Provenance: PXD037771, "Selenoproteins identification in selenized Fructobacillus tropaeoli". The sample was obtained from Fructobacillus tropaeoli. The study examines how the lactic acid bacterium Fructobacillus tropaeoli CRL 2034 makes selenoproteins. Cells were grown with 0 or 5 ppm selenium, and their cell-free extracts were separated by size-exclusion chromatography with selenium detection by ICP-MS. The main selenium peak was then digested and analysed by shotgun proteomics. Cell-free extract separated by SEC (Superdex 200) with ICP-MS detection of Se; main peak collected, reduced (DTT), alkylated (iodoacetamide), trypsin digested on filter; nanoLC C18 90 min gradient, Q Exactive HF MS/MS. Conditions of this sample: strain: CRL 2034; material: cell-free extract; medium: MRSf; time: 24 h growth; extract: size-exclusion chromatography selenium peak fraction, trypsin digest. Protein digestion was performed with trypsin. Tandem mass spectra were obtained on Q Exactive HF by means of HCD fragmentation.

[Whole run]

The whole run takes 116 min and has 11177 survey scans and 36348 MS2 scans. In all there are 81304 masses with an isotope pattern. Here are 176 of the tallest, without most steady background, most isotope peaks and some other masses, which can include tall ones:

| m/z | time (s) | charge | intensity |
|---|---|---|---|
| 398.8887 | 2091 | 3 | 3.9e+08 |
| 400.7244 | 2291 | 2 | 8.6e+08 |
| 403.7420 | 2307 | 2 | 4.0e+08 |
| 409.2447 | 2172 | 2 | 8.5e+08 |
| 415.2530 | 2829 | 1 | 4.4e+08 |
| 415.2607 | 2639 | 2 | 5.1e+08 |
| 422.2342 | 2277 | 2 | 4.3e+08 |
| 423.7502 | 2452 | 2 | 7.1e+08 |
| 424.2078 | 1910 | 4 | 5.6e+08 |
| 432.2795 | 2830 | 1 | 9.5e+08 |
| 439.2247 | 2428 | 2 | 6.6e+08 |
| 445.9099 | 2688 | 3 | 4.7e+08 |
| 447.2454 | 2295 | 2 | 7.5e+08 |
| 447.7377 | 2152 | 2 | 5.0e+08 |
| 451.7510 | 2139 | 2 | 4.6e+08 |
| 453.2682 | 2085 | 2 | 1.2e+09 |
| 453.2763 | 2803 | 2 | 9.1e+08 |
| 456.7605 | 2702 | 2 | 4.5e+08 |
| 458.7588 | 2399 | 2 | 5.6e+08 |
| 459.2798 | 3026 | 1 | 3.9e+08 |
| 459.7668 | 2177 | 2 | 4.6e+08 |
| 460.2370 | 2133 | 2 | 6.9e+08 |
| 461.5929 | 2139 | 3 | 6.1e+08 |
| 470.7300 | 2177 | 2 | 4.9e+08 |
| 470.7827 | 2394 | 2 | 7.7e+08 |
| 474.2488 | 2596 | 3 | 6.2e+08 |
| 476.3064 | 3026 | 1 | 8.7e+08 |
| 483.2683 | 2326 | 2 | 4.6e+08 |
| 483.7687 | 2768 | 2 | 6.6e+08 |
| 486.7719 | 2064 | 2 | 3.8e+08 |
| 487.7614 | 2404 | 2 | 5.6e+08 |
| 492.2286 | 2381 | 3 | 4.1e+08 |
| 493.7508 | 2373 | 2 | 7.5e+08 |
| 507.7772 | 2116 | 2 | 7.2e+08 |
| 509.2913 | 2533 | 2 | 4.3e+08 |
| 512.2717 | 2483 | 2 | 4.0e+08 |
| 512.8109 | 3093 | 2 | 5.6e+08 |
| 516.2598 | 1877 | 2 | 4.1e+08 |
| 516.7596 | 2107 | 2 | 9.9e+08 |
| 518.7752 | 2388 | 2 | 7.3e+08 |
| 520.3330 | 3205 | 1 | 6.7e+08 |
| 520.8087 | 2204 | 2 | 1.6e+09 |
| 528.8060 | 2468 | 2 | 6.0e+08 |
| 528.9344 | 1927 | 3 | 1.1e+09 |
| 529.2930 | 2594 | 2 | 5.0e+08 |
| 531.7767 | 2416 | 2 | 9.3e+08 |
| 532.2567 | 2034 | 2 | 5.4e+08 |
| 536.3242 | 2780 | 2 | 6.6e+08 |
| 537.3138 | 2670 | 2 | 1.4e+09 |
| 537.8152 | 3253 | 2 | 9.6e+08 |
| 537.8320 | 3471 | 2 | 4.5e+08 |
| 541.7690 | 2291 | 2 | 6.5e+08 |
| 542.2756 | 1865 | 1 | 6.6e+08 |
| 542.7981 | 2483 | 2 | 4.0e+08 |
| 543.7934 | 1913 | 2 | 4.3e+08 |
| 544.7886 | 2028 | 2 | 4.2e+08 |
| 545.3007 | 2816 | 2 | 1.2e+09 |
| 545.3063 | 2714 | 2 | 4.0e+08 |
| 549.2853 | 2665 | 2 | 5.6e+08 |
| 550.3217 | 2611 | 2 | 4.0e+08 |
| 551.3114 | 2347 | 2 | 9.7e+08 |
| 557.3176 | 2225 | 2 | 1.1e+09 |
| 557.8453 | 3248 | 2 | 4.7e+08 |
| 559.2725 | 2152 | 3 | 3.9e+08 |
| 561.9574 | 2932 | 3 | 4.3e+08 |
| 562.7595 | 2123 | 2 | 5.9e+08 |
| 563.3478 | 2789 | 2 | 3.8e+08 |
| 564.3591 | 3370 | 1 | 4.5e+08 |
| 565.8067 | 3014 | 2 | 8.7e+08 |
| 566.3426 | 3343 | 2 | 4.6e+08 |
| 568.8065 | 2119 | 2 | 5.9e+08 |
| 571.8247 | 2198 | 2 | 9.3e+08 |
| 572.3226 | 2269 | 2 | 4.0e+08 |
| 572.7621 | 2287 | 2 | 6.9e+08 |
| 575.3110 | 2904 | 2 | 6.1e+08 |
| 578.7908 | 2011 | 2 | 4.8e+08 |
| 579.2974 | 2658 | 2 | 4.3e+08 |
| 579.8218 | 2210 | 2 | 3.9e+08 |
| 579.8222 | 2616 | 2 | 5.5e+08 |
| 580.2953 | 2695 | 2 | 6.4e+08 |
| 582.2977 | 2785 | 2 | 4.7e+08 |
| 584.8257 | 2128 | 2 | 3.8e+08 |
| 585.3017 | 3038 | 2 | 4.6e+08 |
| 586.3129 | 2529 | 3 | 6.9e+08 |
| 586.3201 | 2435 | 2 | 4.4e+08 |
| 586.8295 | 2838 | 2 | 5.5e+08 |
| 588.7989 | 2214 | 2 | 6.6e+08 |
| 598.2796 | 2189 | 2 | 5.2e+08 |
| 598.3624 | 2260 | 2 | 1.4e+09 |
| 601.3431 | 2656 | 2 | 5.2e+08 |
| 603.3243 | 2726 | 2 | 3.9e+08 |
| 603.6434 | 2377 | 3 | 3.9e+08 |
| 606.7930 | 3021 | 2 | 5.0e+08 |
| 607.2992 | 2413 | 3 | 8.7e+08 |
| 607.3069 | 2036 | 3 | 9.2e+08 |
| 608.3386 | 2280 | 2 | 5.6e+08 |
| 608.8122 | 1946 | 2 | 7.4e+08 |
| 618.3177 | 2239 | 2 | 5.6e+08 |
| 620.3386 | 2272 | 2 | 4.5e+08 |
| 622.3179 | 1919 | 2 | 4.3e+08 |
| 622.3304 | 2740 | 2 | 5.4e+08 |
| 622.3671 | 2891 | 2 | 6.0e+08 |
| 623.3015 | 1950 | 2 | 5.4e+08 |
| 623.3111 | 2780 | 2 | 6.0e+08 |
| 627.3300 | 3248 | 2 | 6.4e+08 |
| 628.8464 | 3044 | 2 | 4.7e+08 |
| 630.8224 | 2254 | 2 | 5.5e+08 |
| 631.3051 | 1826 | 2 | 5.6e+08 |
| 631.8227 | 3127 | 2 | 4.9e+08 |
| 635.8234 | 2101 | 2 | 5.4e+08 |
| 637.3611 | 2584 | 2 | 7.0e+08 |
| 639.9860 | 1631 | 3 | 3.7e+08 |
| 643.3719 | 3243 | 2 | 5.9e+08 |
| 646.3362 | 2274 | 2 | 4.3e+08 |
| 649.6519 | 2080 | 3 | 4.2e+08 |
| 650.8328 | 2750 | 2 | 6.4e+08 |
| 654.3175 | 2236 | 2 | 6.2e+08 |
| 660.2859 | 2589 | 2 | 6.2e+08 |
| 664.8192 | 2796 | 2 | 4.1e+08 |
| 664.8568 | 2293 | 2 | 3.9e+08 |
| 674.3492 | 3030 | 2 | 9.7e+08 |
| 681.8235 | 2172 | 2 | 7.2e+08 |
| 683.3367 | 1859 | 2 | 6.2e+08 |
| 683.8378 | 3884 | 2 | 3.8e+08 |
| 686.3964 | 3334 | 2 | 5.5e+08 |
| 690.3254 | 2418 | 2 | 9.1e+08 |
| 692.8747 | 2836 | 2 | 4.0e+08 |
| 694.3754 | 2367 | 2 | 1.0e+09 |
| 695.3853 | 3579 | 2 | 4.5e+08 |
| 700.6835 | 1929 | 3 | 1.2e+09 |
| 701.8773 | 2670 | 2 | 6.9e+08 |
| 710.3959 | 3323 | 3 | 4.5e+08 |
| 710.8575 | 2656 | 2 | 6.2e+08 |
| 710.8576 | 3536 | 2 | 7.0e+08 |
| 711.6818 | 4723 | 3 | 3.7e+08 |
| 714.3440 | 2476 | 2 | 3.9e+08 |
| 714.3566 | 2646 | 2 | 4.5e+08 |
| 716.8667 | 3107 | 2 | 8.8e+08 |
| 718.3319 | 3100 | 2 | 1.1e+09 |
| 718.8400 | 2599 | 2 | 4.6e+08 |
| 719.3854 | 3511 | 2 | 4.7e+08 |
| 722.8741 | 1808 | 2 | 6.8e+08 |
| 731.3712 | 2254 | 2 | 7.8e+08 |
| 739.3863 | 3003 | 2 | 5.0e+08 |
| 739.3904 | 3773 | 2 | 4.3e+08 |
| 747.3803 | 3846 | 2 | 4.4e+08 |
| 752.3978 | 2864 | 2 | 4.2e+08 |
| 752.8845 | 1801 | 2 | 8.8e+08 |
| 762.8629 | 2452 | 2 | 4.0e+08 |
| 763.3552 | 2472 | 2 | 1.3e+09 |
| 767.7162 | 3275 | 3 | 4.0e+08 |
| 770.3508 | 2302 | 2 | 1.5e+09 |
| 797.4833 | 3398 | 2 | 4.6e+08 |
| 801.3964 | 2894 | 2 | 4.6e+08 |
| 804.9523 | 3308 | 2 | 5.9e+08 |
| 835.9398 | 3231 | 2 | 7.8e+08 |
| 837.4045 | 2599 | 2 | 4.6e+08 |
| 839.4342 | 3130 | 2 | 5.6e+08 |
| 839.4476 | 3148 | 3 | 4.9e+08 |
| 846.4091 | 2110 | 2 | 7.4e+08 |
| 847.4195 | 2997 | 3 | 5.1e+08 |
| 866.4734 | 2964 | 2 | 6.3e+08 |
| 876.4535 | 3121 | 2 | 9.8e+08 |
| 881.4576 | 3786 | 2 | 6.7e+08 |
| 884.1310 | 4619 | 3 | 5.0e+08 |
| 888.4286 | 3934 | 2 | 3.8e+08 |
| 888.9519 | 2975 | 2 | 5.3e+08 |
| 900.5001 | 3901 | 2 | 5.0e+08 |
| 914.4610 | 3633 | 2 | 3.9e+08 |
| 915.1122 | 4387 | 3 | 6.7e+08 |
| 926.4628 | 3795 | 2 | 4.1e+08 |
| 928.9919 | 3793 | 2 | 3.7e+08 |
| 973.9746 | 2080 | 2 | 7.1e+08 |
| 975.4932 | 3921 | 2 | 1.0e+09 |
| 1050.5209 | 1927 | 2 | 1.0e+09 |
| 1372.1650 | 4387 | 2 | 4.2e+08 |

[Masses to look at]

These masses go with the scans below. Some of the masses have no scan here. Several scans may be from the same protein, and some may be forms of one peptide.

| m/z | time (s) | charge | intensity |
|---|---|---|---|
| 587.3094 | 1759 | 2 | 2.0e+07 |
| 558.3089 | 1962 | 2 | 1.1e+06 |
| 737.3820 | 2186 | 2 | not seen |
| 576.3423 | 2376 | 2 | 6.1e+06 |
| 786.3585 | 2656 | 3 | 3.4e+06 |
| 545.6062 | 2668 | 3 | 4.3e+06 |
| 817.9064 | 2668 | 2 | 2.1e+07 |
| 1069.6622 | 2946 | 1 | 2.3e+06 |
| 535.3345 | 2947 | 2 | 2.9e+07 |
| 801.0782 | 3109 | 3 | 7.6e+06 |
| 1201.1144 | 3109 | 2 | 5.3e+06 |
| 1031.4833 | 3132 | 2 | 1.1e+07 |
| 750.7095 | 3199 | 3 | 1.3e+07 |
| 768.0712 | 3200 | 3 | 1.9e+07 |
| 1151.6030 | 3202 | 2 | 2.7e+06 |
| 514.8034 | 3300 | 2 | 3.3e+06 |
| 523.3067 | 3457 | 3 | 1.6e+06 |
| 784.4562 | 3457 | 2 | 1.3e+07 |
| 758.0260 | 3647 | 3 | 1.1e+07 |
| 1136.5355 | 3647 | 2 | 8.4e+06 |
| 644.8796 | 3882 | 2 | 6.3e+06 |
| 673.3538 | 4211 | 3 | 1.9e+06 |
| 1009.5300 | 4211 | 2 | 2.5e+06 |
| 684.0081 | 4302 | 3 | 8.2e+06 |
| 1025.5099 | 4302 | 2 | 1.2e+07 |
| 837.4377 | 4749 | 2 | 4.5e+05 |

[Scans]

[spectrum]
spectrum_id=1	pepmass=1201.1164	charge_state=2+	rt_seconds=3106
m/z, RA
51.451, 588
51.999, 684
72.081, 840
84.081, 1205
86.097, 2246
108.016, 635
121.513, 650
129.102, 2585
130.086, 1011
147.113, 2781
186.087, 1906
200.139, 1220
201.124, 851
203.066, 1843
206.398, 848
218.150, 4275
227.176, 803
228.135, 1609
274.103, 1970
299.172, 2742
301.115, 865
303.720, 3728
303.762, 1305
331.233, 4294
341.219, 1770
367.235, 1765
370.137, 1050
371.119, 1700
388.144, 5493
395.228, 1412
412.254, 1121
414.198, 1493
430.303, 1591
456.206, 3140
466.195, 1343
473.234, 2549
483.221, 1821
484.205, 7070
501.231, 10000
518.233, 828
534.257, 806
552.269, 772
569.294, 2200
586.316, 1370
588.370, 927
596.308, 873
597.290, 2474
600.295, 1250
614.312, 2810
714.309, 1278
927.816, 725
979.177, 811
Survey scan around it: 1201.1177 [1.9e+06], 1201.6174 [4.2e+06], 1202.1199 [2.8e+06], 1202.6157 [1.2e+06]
ID: SDANLIVTNGADLDQTGQSAVLAK
Certainty: 90%
Also possible: none in contention
Protein: Stomatin/prohibitin superfamily (HflC) (R53137_KAKDMLNK_00620, A0ABM9MSF9)
Peak assignments: b(5) 501.231, b(5)-NH3 484.205, b(4) 388.144, y(3) 331.233, y(2) 218.150, b(6) 614.312, y(1) 147.113, internal ANL 299.172, y(1)-H2O 129.102, a(5) 473.234, b(6)-NH3 597.290, imm L/I 86.097, b(3) 274.103, internal AN 186.087, b(2) 203.066, b(5)-H2O 483.221, internal NLI 341.219, b(4)-NH3 371.119, internal NL 228.135, y(4) 430.303, internal DANL 414.198, a(6) 586.316, y(2)-H2O 200.139, imm K-NH3 84.081, internal ANLI 412.254, b(4)-H2O 370.137, y(1)-NH3 130.086, y(6) 588.370, b(6)-H2O 596.308, internal DAN 301.115, y(2)-NH3 201.124, imm V 72.081, internal LI 227.176

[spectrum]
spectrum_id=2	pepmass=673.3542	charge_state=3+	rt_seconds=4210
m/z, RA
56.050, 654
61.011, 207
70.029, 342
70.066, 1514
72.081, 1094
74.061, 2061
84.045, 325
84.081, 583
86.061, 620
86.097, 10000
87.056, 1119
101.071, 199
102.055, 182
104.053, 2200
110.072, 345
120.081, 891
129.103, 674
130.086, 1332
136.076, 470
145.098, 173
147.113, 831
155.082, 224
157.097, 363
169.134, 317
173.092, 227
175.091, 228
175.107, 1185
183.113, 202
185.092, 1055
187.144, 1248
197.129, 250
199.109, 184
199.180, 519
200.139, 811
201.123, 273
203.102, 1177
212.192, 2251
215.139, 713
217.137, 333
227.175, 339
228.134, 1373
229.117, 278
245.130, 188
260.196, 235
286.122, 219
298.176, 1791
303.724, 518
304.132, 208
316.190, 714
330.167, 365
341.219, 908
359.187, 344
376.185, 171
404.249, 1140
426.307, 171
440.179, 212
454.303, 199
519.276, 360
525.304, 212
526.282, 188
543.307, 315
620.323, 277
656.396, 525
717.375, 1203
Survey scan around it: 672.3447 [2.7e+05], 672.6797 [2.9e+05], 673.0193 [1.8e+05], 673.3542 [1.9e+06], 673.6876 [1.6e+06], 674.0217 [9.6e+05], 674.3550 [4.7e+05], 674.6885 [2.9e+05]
ID: TTLLNIMATLDNPTN(deam)GSIK
Certainty: 99%
Also possible: none in contention
Protein: ABC transporter ATP-binding protein (ysaC, A0A3F3H1W2)
Peak assignments: imm L/I 86.097, imm M 104.053, y(1) 2+ 74.061, b(3)-H2O 298.176, imm P 70.066, internal LN 228.134, y(1)-NH3 130.086, internal TL-CO 187.144, y(7) 717.375, a(2) 175.107, b(2) 203.102, y(4) 404.249, imm N 87.056, b(2)-H2O 185.092, internal LLN 341.219, y(1) 147.113, internal LN-CO 200.139, internal TL 215.139, y(1)-H2O 129.103, imm K-NH3 84.081, b(6) 656.396, internal LL-CO 199.180, internal TLD 330.167, y(5) 519.276, y(7) 2+ 359.187, internal LL 227.175, internal IM-CO 217.137, b(5) 543.307, internal LD 229.117, y(6) 620.323, internal SI 201.123, internal TL-H2O 197.129, y(2) 260.196, internal AT 173.092, internal AT-H2O 155.082, internal MAT-H2O 286.122, b(5)-H2O 525.304, internal MAT 304.132, internal SI-H2O 183.113, internal LLNI 454.303, internal IM 245.130, b(5)-NH3 526.282, internal PT 199.109, internal AT-CO 145.098

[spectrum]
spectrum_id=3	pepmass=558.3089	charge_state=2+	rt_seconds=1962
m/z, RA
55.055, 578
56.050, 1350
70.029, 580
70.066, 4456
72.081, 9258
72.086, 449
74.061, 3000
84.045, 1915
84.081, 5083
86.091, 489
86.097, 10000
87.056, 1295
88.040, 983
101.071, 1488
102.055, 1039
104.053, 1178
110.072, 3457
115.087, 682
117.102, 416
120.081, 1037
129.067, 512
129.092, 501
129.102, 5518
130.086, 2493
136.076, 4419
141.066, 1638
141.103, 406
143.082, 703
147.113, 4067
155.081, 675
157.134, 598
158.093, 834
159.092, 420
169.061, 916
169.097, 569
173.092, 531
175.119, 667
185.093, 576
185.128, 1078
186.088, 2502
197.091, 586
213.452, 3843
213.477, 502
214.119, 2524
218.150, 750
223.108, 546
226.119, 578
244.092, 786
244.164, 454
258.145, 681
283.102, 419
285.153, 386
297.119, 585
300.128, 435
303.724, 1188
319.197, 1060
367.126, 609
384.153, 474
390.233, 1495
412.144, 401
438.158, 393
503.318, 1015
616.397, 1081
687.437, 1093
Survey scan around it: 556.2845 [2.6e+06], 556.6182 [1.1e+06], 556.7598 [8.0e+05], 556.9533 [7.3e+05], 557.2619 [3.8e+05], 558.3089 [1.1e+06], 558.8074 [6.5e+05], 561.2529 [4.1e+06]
ID: ANNEALIATAK
Certainty: 99%
Also possible: none in contention
Protein: Stomatin/prohibitin superfamily (HflC) (R53137_KAKDMLNK_00620, A0ABM9MSF9)
Peak assignments: imm L/I 86.097, y(1)-H2O 129.102, imm K-NH3 84.081, y(1) 147.113, imm T 74.061, b(2) 186.088, y(1)-NH3 130.086, imm E-H2O 84.045, y(4) 390.233, imm N 87.056, y(7) 687.437, y(6) 616.397, y(3) 319.197, imm E 102.055, y(5) 503.318, b(2)-NH3 169.061, a(2) 158.093, y(2) 218.150, b(3) 300.128, b(3)-NH3 283.102, b(4)-NH3 412.144

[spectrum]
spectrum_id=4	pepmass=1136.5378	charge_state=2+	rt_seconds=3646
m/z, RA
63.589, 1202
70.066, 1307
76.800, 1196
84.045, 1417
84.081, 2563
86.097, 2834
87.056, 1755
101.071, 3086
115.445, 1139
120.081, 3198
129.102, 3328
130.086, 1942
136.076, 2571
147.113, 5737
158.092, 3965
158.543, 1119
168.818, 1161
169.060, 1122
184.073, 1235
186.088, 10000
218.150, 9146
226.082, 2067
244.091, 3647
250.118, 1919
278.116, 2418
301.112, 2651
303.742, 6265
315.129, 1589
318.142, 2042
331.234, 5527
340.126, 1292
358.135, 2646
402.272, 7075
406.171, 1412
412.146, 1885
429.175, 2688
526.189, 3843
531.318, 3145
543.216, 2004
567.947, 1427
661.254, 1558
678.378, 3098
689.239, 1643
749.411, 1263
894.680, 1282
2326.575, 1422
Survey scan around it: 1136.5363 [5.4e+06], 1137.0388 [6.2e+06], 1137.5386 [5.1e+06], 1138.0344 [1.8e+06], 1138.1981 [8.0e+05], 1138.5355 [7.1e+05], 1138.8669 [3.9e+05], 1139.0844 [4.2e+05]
ID: NADQNYFNNQSINAFEALAK
Certainty: 99%
Also possible: none in contention
Protein: Stomatin/prohibitin superfamily (HflC) (R53137_KAKDMLNK_00620, A0ABM9MSF9)
Peak assignments: b(2) 186.088, y(2) 218.150, y(4) 402.272, y(1) 147.113, y(3) 331.234, a(2) 158.092, b(5)-NH3 526.189, internal DQ 244.091, y(1)-H2O 129.102, imm F 120.081, y(5) 531.318, y(6) 678.378, imm Q 101.071, imm L/I 86.097, b(4) 429.175, b(3) 301.112, internal DQN 358.135, imm Y 136.076, imm K-NH3 84.081, internal NY 278.116, b(5) 543.216, y(1)-NH3 130.086, internal NY-CO 250.118, b(4)-NH3 412.146, a(1) 87.056, internal ADQ 315.129, imm E-H2O 84.045, internal QNY 406.171, y(7) 749.411, b(2)-NH3 169.060

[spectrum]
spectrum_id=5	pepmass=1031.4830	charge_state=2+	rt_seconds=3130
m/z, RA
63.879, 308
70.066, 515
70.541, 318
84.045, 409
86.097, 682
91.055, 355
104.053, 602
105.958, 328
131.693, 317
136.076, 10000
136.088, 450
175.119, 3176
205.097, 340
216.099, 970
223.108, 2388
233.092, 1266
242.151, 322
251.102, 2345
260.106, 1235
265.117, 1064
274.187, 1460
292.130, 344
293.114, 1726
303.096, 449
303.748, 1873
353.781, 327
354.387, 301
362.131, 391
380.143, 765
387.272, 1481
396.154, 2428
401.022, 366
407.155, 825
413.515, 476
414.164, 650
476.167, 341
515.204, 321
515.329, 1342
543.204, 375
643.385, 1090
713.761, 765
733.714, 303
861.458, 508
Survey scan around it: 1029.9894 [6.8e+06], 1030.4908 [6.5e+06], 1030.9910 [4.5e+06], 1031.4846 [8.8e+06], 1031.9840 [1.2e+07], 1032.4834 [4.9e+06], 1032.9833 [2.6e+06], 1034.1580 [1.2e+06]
ID: YSYENTNSIESMQQLVR
Certainty: 99%
Also possible: none in contention
Protein: Stomatin/prohibitin superfamily (HflC) (R53137_KAKDMLNK_00620, A0ABM9MSF9)
Peak assignments: imm Y 136.076, y(1) 175.119, b(3)-H2O 396.154, a(2) 223.108, b(2) 251.102, internal YE 293.114, y(3) 387.272, y(2) 274.187, y(4) 515.329, b(2)-H2O 233.092, internal MQ 260.106, y(5) 643.385, internal YE-CO 265.117, internal NT 216.099, internal YEN 407.155, internal SYE 380.143, imm L/I 86.097, b(3) 414.164, imm M 104.053, y(7) 861.458, imm E-H2O 84.045, internal SYE-H2O 362.131, b(4) 543.204, internal QL 242.151

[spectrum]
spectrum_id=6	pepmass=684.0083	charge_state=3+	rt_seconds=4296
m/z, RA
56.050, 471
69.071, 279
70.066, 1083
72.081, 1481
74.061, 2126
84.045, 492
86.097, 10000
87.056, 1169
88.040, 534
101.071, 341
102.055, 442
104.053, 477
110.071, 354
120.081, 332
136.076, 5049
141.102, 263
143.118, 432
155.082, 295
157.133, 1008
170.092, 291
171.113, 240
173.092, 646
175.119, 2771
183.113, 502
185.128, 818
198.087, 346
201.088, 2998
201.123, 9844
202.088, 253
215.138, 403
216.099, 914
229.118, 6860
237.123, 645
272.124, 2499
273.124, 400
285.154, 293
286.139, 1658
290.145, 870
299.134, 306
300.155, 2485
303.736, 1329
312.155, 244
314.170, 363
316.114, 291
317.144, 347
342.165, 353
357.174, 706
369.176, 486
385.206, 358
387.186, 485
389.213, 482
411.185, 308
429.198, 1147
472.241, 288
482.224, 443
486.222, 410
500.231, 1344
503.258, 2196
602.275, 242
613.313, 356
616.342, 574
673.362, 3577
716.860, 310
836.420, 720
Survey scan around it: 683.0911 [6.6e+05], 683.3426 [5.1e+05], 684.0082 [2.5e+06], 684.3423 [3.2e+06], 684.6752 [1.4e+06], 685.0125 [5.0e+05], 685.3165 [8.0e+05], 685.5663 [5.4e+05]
ID: DLAEAIGDLTNTYGINVDR
Certainty: 99%
Also possible: none in contention
Protein: Stomatin/prohibitin superfamily (HflC) (R53137_KAKDMLNK_00620, A0ABM9MSF9)
Peak assignments: imm L/I 86.097, a(2) 201.123, b(2) 229.118, imm Y 136.076, y(6) 673.362, internal AE 201.088, y(1) 175.119, internal AEA 272.124, b(3) 300.155, y(4) 503.258, imm T 74.061, internal IGD 286.139, imm V 72.081, b(5) 500.231, imm N 87.056, b(4) 429.198, internal LA-CO 157.133, internal TN 216.099, y(2) 290.145, internal LA 185.128, y(7) 836.420, internal AIGD 357.174, internal AE-CO 173.092, y(5) 616.342, a(1) 88.040, imm E-H2O 84.045, internal GDLT 387.186, y(3) 389.213, b(5)-H2O 482.224, imm E 102.055, internal IG-CO 143.118, internal LT 215.138, internal LAE 314.170, internal LAEA 385.206, b(6) 613.313, internal TNT 317.144, internal TN-H2O 198.087, b(4)-H2O 411.185, internal TNT-H2O 299.134, internal GIN 285.154, a(5) 472.241, internal IG 171.113

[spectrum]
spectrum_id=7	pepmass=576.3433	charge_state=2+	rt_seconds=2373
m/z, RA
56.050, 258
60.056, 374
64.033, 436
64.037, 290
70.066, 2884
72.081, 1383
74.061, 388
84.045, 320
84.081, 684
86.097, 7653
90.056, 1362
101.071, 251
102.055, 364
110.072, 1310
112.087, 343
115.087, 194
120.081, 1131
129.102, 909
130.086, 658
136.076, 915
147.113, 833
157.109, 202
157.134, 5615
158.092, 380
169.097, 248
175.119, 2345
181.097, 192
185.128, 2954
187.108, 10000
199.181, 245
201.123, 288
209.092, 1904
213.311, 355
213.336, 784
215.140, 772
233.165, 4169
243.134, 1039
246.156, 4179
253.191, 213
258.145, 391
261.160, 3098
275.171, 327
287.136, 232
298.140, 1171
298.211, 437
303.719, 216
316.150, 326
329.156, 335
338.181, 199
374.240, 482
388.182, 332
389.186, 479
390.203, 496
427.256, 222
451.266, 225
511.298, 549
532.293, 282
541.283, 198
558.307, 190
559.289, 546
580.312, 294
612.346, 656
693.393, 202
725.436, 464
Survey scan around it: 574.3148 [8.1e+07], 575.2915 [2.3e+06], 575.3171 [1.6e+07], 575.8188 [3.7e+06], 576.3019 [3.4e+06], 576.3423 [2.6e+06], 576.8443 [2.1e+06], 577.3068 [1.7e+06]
ID: AILELTHVQK
Certainty: 99%
Also possible: none in contention
Protein: ABC transporter ATP-binding protein (ysaC, A0A3F3H1W2)
Peak assignments: imm L/I 86.097, a(2) 157.134, b(2) 185.128, imm V 72.081, imm H 110.072, y(1)-H2O 129.102, y(1) 147.113, imm K-NH3 84.081, y(1)-NH3 130.086, y(5) 612.346, y(4) 511.298, y(3) 374.240, y(6) 725.436, b(3) 298.211, y(2)-NH3 258.145, imm T 74.061, imm E 102.055, y(2) 275.171, imm E-H2O 84.045, imm Q 101.071, internal LTHV 451.266, b(4) 427.256, internal THV 338.181

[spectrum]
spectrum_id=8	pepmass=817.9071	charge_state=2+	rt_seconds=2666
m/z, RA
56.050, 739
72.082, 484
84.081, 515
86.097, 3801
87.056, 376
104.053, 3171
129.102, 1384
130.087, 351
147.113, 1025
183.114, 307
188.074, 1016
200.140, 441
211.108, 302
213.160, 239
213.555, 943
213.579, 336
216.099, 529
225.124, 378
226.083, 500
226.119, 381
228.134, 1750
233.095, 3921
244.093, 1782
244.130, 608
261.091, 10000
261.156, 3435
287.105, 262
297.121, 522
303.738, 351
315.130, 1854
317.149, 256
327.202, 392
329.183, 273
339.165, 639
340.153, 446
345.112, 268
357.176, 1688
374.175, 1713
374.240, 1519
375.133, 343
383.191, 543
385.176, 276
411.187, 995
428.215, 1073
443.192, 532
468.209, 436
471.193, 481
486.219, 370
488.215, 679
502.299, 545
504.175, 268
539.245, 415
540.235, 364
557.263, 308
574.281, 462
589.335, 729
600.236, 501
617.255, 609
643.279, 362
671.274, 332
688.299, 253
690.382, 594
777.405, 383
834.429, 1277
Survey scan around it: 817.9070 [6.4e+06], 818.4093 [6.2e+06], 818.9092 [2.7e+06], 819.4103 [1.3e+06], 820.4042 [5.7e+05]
ID: MELNEALGSTSQINK
Certainty: 99%
Also possible: none in contention
Protein: Stomatin/prohibitin superfamily (HflC) (R53137_KAKDMLNK_00620, A0ABM9MSF9)
Peak assignments: b(2) 261.091, a(2) 233.095, imm L/I 86.097, y(2) 261.156, imm M 104.053, internal NEA 315.130, internal NE 244.093, internal LN 228.134, b(3) 374.175, internal ELN 357.176, y(3) 374.240, y(1)-H2O 129.102, y(8) 834.429, internal LNEA 428.215, y(1) 147.113, y(5) 589.335, b(4) 488.215, internal ELN-H2O 339.165, b(5) 617.255, y(2)-NH3 244.130, y(6) 690.382, y(4) 502.299, internal SQ 216.099, internal NEA-H2O 297.121, imm K-NH3 84.081, b(5)-NH3 600.236, internal NE-H2O 226.083, b(4)-NH3 471.193, internal LN-CO 200.140, y(7) 777.405, imm N 87.056, internal ELNE 486.219, y(1)-NH3 130.087, b(6)-NH3 671.274, internal SQI 329.183, b(6) 688.299

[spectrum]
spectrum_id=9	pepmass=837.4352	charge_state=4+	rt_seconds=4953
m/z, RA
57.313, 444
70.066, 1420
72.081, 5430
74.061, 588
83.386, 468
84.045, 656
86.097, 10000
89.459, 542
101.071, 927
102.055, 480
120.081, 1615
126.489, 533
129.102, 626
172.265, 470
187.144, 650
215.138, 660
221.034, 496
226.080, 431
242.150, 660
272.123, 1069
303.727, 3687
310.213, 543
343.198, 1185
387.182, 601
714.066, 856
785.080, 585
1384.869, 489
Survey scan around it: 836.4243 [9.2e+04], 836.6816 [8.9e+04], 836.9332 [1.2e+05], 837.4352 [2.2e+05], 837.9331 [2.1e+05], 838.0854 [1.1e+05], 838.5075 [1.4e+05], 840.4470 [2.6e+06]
ID: unidentified

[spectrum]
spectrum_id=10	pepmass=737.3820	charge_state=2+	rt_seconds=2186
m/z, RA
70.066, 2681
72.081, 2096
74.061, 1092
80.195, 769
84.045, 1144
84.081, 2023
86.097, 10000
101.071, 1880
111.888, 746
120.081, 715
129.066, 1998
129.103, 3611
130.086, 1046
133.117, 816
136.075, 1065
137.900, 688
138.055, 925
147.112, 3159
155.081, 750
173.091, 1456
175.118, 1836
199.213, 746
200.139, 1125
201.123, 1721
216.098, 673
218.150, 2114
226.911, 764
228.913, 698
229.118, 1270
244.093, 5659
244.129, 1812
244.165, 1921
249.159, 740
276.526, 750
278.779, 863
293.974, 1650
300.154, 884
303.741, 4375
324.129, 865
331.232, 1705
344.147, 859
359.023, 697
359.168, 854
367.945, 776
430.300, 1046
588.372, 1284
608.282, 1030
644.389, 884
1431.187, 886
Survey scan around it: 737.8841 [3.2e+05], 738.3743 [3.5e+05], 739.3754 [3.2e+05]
Relative to scan 1, the neutral mass is about 927.47 Da lighter. The peaks in common include that scan's y(1), y(2), y(3), y(4) and y(6).
ID: GADLDQTGQSAVLAK
Certainty: 99%
Also possible: none in contention
Protein: Stomatin/prohibitin superfamily (HflC) (R53137_KAKDMLNK_00620, A0ABM9MSF9)
Peak assignments: imm L/I 86.097, b(3) 244.093, y(1)-H2O 129.103, y(1) 147.112, y(2) 218.150, imm V 72.081, imm K-NH3 84.081, b(2) 129.066, a(2) 101.071, y(2)-NH3 201.123, y(3) 331.232, y(6) 588.372, internal DL 229.118, imm Q-NH3 84.045, y(2)-H2O 200.139, imm T 74.061, y(1)-NH3 130.086, y(4) 430.300, internal ADL 300.154, internal DLD 344.147, a(3) 216.098

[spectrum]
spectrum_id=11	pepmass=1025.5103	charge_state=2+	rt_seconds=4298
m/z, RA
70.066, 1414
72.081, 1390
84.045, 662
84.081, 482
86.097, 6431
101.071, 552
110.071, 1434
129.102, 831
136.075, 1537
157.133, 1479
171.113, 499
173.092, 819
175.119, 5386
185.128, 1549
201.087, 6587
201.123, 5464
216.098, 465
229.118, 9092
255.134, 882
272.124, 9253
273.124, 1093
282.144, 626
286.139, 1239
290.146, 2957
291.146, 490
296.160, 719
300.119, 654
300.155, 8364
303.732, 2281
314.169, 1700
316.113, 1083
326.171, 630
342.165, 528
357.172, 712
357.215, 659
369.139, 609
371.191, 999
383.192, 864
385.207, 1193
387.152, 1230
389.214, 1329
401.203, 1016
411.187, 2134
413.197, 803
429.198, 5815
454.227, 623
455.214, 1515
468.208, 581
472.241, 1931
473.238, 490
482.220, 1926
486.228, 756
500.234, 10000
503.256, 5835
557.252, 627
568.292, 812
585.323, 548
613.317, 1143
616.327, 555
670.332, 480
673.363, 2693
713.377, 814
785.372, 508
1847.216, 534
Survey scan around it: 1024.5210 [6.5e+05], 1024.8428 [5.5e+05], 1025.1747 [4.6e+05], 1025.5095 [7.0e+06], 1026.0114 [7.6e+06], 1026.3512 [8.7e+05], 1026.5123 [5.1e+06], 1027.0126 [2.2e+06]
Same neutral mass as scan 6, in a different charge state and at about the same time. Recurring here: scan 6's b(4), b(5), b(6), y(1), y(2), y(3), y(4) and y(6).
ID: DLAEAIGDLTNTYGINVDR
Certainty: 99%
Also possible: none in contention
Protein: Stomatin/prohibitin superfamily (HflC) (R53137_KAKDMLNK_00620, A0ABM9MSF9)
Peak assignments: b(5) 500.234, internal AEA 272.124, b(2) 229.118, b(3) 300.155, internal AE 201.087, imm L/I 86.097, y(4) 503.256, b(4) 429.198, a(2) 201.123, y(1) 175.119, y(2) 290.146, y(6) 673.363, b(4)-H2O 411.187, a(5) 472.241, b(5)-H2O 482.220, internal LAE 314.169, internal LA 185.128, imm Y 136.075, internal LA-CO 157.133, imm V 72.081, y(3) 389.214, internal IGD 286.139, internal LAEA 385.207, b(6) 613.317, a(4) 401.203, internal EAIG 371.191, internal AE-CO 173.092, y(4)-NH3 486.228, internal LAE-H2O 296.160, imm E-H2O 84.045, b(3)-H2O 282.144, a(6) 585.323, b(8) 785.372, internal IG 171.113, internal TN 216.098

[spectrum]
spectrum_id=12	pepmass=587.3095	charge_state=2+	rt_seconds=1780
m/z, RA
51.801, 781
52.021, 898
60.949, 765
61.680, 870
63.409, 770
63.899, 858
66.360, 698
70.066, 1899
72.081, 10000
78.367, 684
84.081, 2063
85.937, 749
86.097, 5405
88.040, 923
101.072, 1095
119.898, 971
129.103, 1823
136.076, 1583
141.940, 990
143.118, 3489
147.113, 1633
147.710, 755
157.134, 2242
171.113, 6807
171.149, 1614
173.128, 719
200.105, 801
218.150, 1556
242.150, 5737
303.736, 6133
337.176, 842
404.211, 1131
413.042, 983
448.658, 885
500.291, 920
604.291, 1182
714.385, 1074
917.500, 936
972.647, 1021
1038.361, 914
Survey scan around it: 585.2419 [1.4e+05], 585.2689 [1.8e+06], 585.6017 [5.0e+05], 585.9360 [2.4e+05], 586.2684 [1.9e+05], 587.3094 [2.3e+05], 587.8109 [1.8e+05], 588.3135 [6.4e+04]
ID: VAAISQAEGEAK
Certainty: 99%
Also possible: none in contention
Protein: Stomatin/prohibitin superfamily (HflC) (R53137_KAKDMLNK_00620, A0ABM9MSF9)
Peak assignments: imm V 72.081, b(2) 171.113, b(3) 242.150, imm L/I 86.097, a(2) 143.118, imm K-NH3 84.081, y(1)-H2O 129.103, y(1) 147.113, y(2) 218.150, y(6) 604.291, y(4) 404.211, imm Q 101.072, internal QA 200.105

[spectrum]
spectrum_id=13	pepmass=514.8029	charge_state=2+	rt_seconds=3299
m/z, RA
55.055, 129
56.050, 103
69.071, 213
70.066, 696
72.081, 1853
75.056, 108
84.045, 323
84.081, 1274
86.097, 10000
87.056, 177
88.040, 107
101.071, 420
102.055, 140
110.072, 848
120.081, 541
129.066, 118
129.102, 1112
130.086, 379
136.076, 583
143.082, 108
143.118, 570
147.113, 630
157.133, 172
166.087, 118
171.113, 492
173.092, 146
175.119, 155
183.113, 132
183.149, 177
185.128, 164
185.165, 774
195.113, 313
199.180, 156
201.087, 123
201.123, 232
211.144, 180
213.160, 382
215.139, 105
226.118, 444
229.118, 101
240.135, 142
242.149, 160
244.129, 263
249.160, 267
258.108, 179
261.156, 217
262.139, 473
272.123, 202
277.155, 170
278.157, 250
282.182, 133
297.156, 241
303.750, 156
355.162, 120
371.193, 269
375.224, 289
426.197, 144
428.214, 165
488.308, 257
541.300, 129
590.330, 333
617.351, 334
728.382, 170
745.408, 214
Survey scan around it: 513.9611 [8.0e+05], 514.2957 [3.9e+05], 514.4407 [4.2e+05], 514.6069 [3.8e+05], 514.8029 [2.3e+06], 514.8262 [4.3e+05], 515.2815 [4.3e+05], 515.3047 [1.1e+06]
ID: LGIQELLDK
Certainty: 99%
Also possible: none in contention
Protein: ABC transporter ATP-binding protein (ysaC, A0A3F3H1W2)
Peak assignments: imm L/I 86.097, imm K-NH3 84.081, y(1)-H2O 129.102, y(1) 147.113, a(2) 143.118, b(2) 171.113, y(2) 262.139, imm Q 101.071, y(1)-NH3 130.086, y(5) 617.351, imm E-H2O 84.045, y(3) 375.224, internal IQE 371.193, y(2)-H2O 244.129, y(4) 488.308, internal LD-CO 201.123, y(6) 745.408, internal QE 258.108, y(6)-NH3 728.382, internal GIQE 428.214, internal IQ 242.149, imm E 102.055, b(5) 541.300, imm D 88.040, internal LD 229.118

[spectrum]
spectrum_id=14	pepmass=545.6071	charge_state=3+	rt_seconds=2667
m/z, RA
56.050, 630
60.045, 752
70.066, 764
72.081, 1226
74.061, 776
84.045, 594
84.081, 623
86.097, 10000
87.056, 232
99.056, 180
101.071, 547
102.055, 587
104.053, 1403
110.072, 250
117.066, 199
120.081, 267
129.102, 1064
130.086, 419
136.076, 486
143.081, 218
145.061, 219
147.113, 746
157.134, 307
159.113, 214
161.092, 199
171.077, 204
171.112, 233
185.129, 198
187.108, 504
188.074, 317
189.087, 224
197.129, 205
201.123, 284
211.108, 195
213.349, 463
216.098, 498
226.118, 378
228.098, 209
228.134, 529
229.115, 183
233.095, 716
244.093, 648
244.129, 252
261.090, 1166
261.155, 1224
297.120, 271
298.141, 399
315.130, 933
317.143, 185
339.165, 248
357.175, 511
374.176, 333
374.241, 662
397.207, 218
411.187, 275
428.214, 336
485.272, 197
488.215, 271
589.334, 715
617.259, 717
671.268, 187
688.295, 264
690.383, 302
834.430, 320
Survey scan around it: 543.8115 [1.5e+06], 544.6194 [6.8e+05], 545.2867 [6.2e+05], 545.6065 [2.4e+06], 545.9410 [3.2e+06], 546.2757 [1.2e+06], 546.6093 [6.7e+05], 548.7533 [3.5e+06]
The same neutral mass as scan 8, at another charge and at about the same time. Shared peaks include that scan's b(5), b(6), y(1), y(2), y(3), y(5), y(6) and y(8).
ID: MELNEALGSTSQINK
Certainty: 99%
Also possible: none in contention
Protein: Stomatin/prohibitin superfamily (HflC) (R53137_KAKDMLNK_00620, A0ABM9MSF9)
Peak assignments: imm L/I 86.097, imm M 104.053, y(2) 261.155, b(2) 261.090, y(1)-H2O 129.102, internal NEA 315.130, y(1) 2+ 74.061, imm S 60.045, y(1) 147.113, b(5) 617.259, a(2) 233.095, y(5) 589.334, y(3) 374.241, internal NE 244.093, imm K-NH3 84.081, imm E-H2O 84.045, imm E 102.055, imm Q 101.071, internal LN 228.134, internal ELN 357.175, internal SQ 216.098, y(1)-NH3 130.086, internal LNEA 428.214, b(3) 374.176, y(8) 834.430, internal AL-CO 157.134, y(6) 690.383, b(4) 488.215, internal NEA-H2O 297.120, b(6) 688.295, y(2)-NH3 244.129, internal ELN-H2O 339.165, internal LG 171.112, imm N 87.056, internal ST 189.087, internal GS 145.061, internal ST-H2O 171.077, internal GS-CO 117.066, internal ST-CO 161.092, internal AL 185.129, y(4)-NH3 485.272, b(6)-NH3 671.268, internal TSQ 317.143

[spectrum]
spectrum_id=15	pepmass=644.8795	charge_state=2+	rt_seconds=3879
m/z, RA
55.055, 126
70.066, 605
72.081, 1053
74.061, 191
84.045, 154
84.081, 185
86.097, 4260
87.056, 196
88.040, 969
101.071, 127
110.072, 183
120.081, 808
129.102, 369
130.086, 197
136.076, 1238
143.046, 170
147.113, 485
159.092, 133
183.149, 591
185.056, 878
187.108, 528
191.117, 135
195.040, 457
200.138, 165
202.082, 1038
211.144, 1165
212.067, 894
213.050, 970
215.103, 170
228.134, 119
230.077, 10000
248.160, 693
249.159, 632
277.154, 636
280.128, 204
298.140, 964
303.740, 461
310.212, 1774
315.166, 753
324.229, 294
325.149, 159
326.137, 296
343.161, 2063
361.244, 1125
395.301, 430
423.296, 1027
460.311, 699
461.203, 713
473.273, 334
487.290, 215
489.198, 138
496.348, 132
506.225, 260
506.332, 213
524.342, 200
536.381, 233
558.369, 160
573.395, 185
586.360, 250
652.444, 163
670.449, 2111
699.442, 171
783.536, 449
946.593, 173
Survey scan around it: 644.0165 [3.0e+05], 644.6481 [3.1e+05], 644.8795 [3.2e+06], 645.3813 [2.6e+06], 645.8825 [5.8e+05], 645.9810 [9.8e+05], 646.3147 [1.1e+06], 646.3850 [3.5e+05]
ID: DNIYLPLVLTK
Certainty: 99%
Also possible: none in contention
Protein: ABC transporter ATP-binding protein (ysaC, A0A3F3H1W2)
Peak assignments: b(2) 230.077, imm L/I 86.097, y(6) 670.449, b(3) 343.161, internal PLV 310.212, imm Y 136.076, internal LP 211.144, y(3) 361.244, imm V 72.081, a(2) 202.082, internal LPLV 423.296, b(2)-NH3 213.050, a(1) 88.040, b(2)-H2O 212.067, a(3) 315.166, y(4) 460.311, y(2) 248.160, internal IY 277.154, internal IY-CO 249.159, imm P 70.066, internal LP-CO 183.149, y(1) 147.113, y(7) 783.536, y(1)-H2O 129.102, b(3)-NH3 326.137, internal LPL 324.229, b(4) 506.225, internal IYLP 487.290, internal PLVLT 524.342, y(1)-NH3 130.086, imm N 87.056, imm T 74.061, y(5) 573.395, imm K-NH3 84.081, y(8) 946.593, internal NI-CO 200.138, y(6)-H2O 652.444, b(3)-H2O 325.149, b(4)-NH3 489.198, internal NI 228.134

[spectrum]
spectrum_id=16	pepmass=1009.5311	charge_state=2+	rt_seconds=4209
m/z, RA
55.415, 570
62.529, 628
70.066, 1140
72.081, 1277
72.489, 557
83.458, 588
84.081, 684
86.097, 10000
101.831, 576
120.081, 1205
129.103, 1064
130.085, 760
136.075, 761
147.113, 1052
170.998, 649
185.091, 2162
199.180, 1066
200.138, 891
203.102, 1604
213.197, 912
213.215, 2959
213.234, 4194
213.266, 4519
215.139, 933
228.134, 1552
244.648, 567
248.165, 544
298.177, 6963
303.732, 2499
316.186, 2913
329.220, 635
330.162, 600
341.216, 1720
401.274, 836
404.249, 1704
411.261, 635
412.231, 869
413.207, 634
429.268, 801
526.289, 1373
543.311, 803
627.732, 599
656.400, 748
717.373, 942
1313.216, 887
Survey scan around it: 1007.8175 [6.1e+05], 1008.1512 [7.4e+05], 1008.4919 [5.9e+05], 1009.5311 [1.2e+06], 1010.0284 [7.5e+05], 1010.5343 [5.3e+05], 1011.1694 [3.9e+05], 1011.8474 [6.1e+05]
The same neutral mass as scan 2, in a different charge state and at about the same time. Shared peaks include scan 2's b(2), b(5), b(6), y(1), y(4) and y(7).
ID: TTLLNIMATLDNPTN(deam)GSIK
Certainty: 85%
Also possible: something unlisted, 15%
Protein: ABC transporter ATP-binding protein (ysaC, A0A3F3H1W2)
Peak assignments: imm L/I 86.097, b(3)-H2O 298.177, b(3) 316.186, b(2)-H2O 185.091, internal LLN 341.216, y(4) 404.249, b(2) 203.102, internal LN 228.134, b(5)-NH3 526.289, imm P 70.066, y(1)-H2O 129.103, y(1) 147.113, y(7) 717.373, internal TL 215.139, internal LN-CO 200.138, a(4) 401.274, b(5) 543.311, b(4) 429.268, y(1)-NH3 130.085, b(6) 656.400, imm K-NH3 84.081, y(3)-H2O 329.220, b(4)-H2O 411.261, internal TLD 330.162

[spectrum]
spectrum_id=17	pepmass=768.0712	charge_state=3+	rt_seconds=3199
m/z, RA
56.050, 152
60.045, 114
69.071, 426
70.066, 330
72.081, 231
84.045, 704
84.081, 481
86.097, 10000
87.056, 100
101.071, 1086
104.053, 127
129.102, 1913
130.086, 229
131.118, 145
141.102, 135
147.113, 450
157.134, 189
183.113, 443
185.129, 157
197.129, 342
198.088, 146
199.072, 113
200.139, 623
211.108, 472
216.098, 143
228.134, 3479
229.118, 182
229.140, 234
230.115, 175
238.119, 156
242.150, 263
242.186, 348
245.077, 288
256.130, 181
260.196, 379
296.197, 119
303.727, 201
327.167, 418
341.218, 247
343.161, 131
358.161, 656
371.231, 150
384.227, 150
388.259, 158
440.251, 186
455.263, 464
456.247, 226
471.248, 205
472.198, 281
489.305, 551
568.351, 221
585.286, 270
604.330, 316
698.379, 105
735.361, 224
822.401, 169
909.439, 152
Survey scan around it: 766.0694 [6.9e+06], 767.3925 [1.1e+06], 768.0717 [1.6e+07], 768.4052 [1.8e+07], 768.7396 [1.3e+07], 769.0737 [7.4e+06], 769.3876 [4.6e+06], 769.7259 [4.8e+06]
ID: INIDELKPSAAIQSSMDTQLK
Certainty: 99%
Also possible: none in contention
Protein: Stomatin/prohibitin superfamily (HflC) (R53137_KAKDMLNK_00620, A0ABM9MSF9)
Peak assignments: imm L/I 86.097, b(2) 228.134, y(1)-H2O 129.102, imm Q 101.071, imm E-H2O 84.045, internal IDE 358.161, a(2) 200.139, y(4) 489.305, imm K-NH3 84.081, b(2)-NH3 211.108, y(1) 147.113, internal PSAA 327.167, y(2) 260.196, y(2)-H2O 242.186, imm P 70.066, y(5) 604.330, internal DE 245.077, b(5) 585.286, internal IQ 242.150, b(3) 341.218, b(2) isotope 229.140, y(1)-NH3 130.086, b(4) 456.247, y(6) 735.361, internal IDEL 471.248, internal AI-CO 157.134, internal PSAAI 440.251, internal ID 229.118, internal PSA 256.130, internal TQ 230.115, y(7) 822.401, y(3) 388.259, internal AI 185.129, internal PSA-H2O 238.119, y(8) 909.439, internal KPSA 384.227, y(3)-NH3 371.231, internal QS-H2O 198.088, internal QS 216.098, internal NID 343.161, imm M 104.053, imm S 60.045, b(6) 698.379, imm N 87.056

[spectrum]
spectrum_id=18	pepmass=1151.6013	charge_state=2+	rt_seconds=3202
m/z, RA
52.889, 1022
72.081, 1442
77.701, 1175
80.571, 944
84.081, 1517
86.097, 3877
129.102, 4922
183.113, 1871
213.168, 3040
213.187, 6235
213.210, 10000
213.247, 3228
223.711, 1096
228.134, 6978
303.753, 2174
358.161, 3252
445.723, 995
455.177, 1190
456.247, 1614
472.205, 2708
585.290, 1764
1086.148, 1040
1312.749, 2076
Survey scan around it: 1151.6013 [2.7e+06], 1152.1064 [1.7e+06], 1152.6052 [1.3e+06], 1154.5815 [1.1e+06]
The same neutral mass as scan 17, at another charge and at about the same time. Recurring here: that scan's b(2), b(4) and b(5).
ID: INIDELKPSAAIQSSMDTQLK
Certainty: 60%
Also possible: something unlisted, 40%
Protein: Stomatin/prohibitin superfamily (HflC) (R53137_KAKDMLNK_00620, A0ABM9MSF9), if the peptide is right
Peak assignments: b(2) 228.134, y(1)-H2O 129.102, imm L/I 86.097, internal IDE 358.161, internal NIDE 472.205, b(5) 585.290, b(4) 456.247, imm K-NH3 84.081

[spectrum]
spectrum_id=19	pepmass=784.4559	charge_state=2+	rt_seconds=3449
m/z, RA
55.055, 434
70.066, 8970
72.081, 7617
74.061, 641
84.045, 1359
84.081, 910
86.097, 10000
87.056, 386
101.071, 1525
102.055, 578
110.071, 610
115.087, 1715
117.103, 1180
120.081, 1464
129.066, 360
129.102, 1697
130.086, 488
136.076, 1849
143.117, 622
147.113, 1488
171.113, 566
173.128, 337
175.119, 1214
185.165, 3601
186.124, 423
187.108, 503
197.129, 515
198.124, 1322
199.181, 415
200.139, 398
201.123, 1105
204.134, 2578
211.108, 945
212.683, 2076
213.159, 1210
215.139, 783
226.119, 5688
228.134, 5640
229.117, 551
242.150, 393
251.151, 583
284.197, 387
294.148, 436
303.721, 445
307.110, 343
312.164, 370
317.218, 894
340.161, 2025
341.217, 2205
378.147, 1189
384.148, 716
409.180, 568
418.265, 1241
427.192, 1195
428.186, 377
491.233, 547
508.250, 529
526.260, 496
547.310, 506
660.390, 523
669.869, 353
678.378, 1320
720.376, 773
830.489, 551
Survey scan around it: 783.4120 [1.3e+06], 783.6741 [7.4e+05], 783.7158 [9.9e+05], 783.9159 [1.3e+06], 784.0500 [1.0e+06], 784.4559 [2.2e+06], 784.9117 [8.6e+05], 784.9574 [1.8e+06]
ID: IVPQNSVGLLETLGK
Certainty: 99%
Also possible: none in contention
Protein: Stomatin/prohibitin superfamily (HflC) (R53137_KAKDMLNK_00620, A0ABM9MSF9)
Peak assignments: imm L/I 86.097, imm P 70.066, imm V 72.081, internal PQ 226.119, a(2) 185.165, y(2) 204.134, internal PQN 340.161, y(1)-H2O 129.102, imm Q 101.071, y(1) 147.113, imm E-H2O 84.045, internal PQ-CO 198.124, y(13) 2+ 678.378, y(4) 418.265, b(2) 213.159, internal PQNS 427.192, imm K-NH3 84.081, y(3) 317.218, internal TL 215.139, imm T 74.061, internal GL-CO 143.117, imm E 102.055, internal GL 171.113, y(8) 830.489, y(6) 660.390, internal VP 197.129, y(5) 547.310, y(2)-NH3 187.108, internal PQNSV 526.260, y(1)-NH3 130.086, y(2)-H2O 186.124, internal GLL 284.197, imm N 87.056, y(13)-NH3 2+ 669.869

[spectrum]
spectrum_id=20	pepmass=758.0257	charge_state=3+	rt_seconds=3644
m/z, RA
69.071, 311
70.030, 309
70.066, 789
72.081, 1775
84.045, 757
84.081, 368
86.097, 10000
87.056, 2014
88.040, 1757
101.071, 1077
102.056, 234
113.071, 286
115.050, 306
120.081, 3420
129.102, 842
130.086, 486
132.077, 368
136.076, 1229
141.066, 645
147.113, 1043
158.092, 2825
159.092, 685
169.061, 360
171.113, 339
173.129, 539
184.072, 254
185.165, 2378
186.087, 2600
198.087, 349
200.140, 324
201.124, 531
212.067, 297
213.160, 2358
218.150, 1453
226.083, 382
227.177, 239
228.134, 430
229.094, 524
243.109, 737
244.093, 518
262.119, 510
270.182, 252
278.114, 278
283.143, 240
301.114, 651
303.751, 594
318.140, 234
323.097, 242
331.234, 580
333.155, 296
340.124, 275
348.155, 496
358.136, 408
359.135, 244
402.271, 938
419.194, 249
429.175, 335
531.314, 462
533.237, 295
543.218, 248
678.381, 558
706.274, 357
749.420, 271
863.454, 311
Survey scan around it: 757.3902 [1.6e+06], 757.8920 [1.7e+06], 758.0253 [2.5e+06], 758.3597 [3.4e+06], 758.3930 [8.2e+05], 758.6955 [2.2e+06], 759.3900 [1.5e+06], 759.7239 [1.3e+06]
The same neutral mass as scan 4, in a different charge state and at about the same time. Recurring here: scan 4's b(5), y(1), y(2), y(3), y(4), y(5), y(6) and y(7).
ID: NADQNYFNNQSINAFEALAK
Certainty: 99%
Also possible: none in contention
Protein: Stomatin/prohibitin superfamily (HflC) (R53137_KAKDMLNK_00620, A0ABM9MSF9)
Peak assignments: imm L/I 86.097, imm F 120.081, a(2) 158.092, b(2) 186.087, a(1) 87.056, imm D 88.040, y(2) 218.150, imm Y 136.076, imm Q 101.071, y(1) 147.113, y(4) 402.271, y(1)-H2O 129.102, imm E-H2O 84.045, internal QN 243.109, b(3) 301.114, y(3) 331.234, y(6) 678.381, y(2)-NH3 201.124, internal NN 229.094, internal DQ 244.093, internal FN 262.119, internal AFE 348.155, y(1)-NH3 130.086, y(5) 531.314, internal IN 228.134, internal DQN 358.136, imm K-NH3 84.081, b(2)-NH3 169.061, b(6) 706.274, b(4) 429.175, y(2)-H2O 200.140, y(8) 863.454, internal NAF 333.155, internal NY 278.114, y(7) 749.420, internal AFEA 419.194, b(5) 543.218, imm E 102.056

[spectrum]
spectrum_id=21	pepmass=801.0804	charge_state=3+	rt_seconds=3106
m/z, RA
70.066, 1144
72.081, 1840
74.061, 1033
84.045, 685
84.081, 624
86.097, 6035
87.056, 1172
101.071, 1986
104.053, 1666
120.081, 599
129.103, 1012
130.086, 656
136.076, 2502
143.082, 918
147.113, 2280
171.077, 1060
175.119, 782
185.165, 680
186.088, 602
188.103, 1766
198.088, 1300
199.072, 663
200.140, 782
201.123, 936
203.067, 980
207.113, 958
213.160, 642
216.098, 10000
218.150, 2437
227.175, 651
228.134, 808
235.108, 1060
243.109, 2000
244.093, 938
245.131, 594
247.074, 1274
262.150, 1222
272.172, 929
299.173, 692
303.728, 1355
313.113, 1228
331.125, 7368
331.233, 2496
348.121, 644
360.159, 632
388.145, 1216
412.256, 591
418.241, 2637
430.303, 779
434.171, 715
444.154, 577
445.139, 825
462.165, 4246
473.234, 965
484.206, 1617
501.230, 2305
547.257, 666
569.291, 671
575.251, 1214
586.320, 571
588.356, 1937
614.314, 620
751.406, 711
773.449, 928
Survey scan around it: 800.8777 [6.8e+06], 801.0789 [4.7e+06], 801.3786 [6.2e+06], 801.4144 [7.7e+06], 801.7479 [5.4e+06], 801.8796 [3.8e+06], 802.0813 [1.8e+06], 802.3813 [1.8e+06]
The same neutral mass as scan 1, at another charge and at about the same time. Shared peaks include scan 1's b(2), b(4), b(5), b(6), y(1), y(2), y(3) and y(4).
ID: SDANLIVTNGADLDQTGQSAVLAK
Certainty: 90%
Also possible: none in contention
Protein: Stomatin/prohibitin superfamily (HflC) (R53137_KAKDMLNK_00620, A0ABM9MSF9)
Peak assignments: imm L/I 86.097, y(3) 331.233, y(2) 218.150, b(5) 501.230, y(1) 147.113, internal NGA 243.109, imm Q 101.071, imm V 72.081, b(5)-NH3 484.206, b(4) 388.145, imm N 87.056, y(1) 2+ 74.061, y(1)-H2O 129.103, b(2) 203.067, a(5) 473.234, internal GAD 244.093, y(2)-NH3 201.123, y(8) 773.449, y(2)-H2O 200.140, y(4) 430.303, internal ANL 299.173, imm Q-NH3 84.045, y(1)-NH3 130.086, imm K-NH3 84.081, b(6) 614.314, internal ANLI 412.256, a(6) 586.320
Likely interfering peptide: NTDMIMGSYGIGVSR, 2+, precursor 800.88. Ions: y(1) 175.119, b(2) 216.098, y(2) 262.150, b(3) 331.125, y(4) 418.241, b(4) 462.165, b(5) 575.251, y(7) 751.406

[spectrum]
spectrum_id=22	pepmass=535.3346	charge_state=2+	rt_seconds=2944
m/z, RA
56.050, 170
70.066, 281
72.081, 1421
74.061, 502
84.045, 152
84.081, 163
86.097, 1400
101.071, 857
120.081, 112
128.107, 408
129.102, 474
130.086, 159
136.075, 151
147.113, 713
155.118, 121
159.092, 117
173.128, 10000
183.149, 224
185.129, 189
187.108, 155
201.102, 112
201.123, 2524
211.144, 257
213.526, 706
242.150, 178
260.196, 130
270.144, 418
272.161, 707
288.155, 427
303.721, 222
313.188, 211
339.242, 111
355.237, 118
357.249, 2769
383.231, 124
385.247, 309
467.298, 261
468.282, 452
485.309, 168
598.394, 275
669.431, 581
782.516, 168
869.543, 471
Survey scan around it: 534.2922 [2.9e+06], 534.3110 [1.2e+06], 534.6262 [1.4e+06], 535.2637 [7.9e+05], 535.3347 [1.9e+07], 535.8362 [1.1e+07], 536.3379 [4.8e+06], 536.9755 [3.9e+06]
ID: TVSLALQPLK
Certainty: 99%
Also possible: none in contention
Protein: Stomatin/prohibitin superfamily (HflC) (R53137_KAKDMLNK_00620, A0ABM9MSF9)
Peak assignments: a(2) 173.128, y(3) 357.249, b(2) 201.123, imm V 72.081, imm L/I 86.097, imm Q 101.071, y(1) 147.113, internal SLA 272.161, y(6) 669.431, a(1) 74.061, y(1)-H2O 129.102, y(8) 869.543, y(4)-NH3 468.282, b(3) 288.155, b(3)-H2O 270.144, internal SLAL 385.247, imm P 70.066, y(5) 598.394, y(4)-H2O 467.298, internal PL 211.144, internal PL-CO 183.149, internal ALQ 313.188, internal LA 185.129, internal LQ 242.150, y(4) 485.309, y(7) 782.516, imm K-NH3 84.081, y(1)-NH3 130.086, internal VS 187.108, imm Q-NH3 84.045, y(2) 260.196, b(4)-H2O 383.231, y(3)-H2O 339.242

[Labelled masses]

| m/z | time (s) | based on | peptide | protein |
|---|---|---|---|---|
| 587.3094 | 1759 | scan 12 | VAAISQAEGEAK | Stomatin/prohibitin superfamily (HflC) (A0ABM9MSF9) |
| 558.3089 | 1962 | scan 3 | ANNEALIATAK | Stomatin/prohibitin superfamily (HflC) (A0ABM9MSF9) |
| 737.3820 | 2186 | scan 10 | GADLDQTGQSAVLAK | Stomatin/prohibitin superfamily (HflC) (A0ABM9MSF9) |
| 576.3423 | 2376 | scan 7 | AILELTHVQK | ysaC |
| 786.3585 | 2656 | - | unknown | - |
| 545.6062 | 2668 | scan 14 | MELNEALGSTSQINK | Stomatin/prohibitin superfamily (HflC) (A0ABM9MSF9) |
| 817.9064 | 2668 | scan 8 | MELNEALGSTSQINK | Stomatin/prohibitin superfamily (HflC) (A0ABM9MSF9) |
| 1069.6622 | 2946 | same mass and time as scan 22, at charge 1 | TVSLALQPLK | Stomatin/prohibitin superfamily (HflC) (A0ABM9MSF9) |
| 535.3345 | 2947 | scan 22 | TVSLALQPLK | Stomatin/prohibitin superfamily (HflC) (A0ABM9MSF9) |
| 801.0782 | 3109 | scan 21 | SDANLIVTNGADLDQTGQSAVLAK | Stomatin/prohibitin superfamily (HflC) (A0ABM9MSF9) |
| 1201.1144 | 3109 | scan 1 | SDANLIVTNGADLDQTGQSAVLAK | Stomatin/prohibitin superfamily (HflC) (A0ABM9MSF9) |
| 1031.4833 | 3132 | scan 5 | YSYENTNSIESMQQLVR | Stomatin/prohibitin superfamily (HflC) (A0ABM9MSF9) |
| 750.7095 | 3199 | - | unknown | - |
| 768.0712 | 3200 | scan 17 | INIDELKPSAAIQSSMDTQLK | Stomatin/prohibitin superfamily (HflC) (A0ABM9MSF9) |
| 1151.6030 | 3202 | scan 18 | INIDELKPSAAIQSSMDTQLK (uncertain) | Stomatin/prohibitin superfamily (HflC) (A0ABM9MSF9), if the peptide is right |
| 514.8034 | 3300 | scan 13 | LGIQELLDK | ysaC |
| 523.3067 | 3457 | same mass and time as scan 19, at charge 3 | IVPQNSVGLLETLGK | Stomatin/prohibitin superfamily (HflC) (A0ABM9MSF9) |
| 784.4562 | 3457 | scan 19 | IVPQNSVGLLETLGK | Stomatin/prohibitin superfamily (HflC) (A0ABM9MSF9) |
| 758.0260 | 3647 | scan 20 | NADQNYFNNQSINAFEALAK | Stomatin/prohibitin superfamily (HflC) (A0ABM9MSF9) |
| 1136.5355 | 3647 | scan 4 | NADQNYFNNQSINAFEALAK | Stomatin/prohibitin superfamily (HflC) (A0ABM9MSF9) |
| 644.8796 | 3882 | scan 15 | DNIYLPLVLTK | ysaC |
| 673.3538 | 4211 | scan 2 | TTLLNIMATLDNPTN(deam)GSIK | ysaC |
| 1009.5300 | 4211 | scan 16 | TTLLNIMATLDNPTN(deam)GSIK | ysaC |
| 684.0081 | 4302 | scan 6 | DLAEAIGDLTNTYGINVDR | Stomatin/prohibitin superfamily (HflC) (A0ABM9MSF9) |
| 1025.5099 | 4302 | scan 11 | DLAEAIGDLTNTYGINVDR | Stomatin/prohibitin superfamily (HflC) (A0ABM9MSF9) |
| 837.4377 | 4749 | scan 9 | unknown | - |

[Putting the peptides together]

- Scans 1, 3, 4, 5, 6, 8, 10, 11, 12, 14, 17, 19, 20, 21 and 22: 11 peptides of Stomatin/prohibitin superfamily (HflC) (R53137_KAKDMLNK_00620, A0ABM9MSF9). These scans cover residues 21-35, 56-65, 95-111, 121-175, 181-192, 200-210 and 236-279 of its 290 residues. Scan 18 may belong here too.
- Scans 2, 7, 13, 15 and 16: 4 peptides of ABC transporter ATP-binding protein (ysaC, A0A3F3H1W2). These scans cover residues 2-11, 46-64, 103-113 and 130-138 of its 249 residues.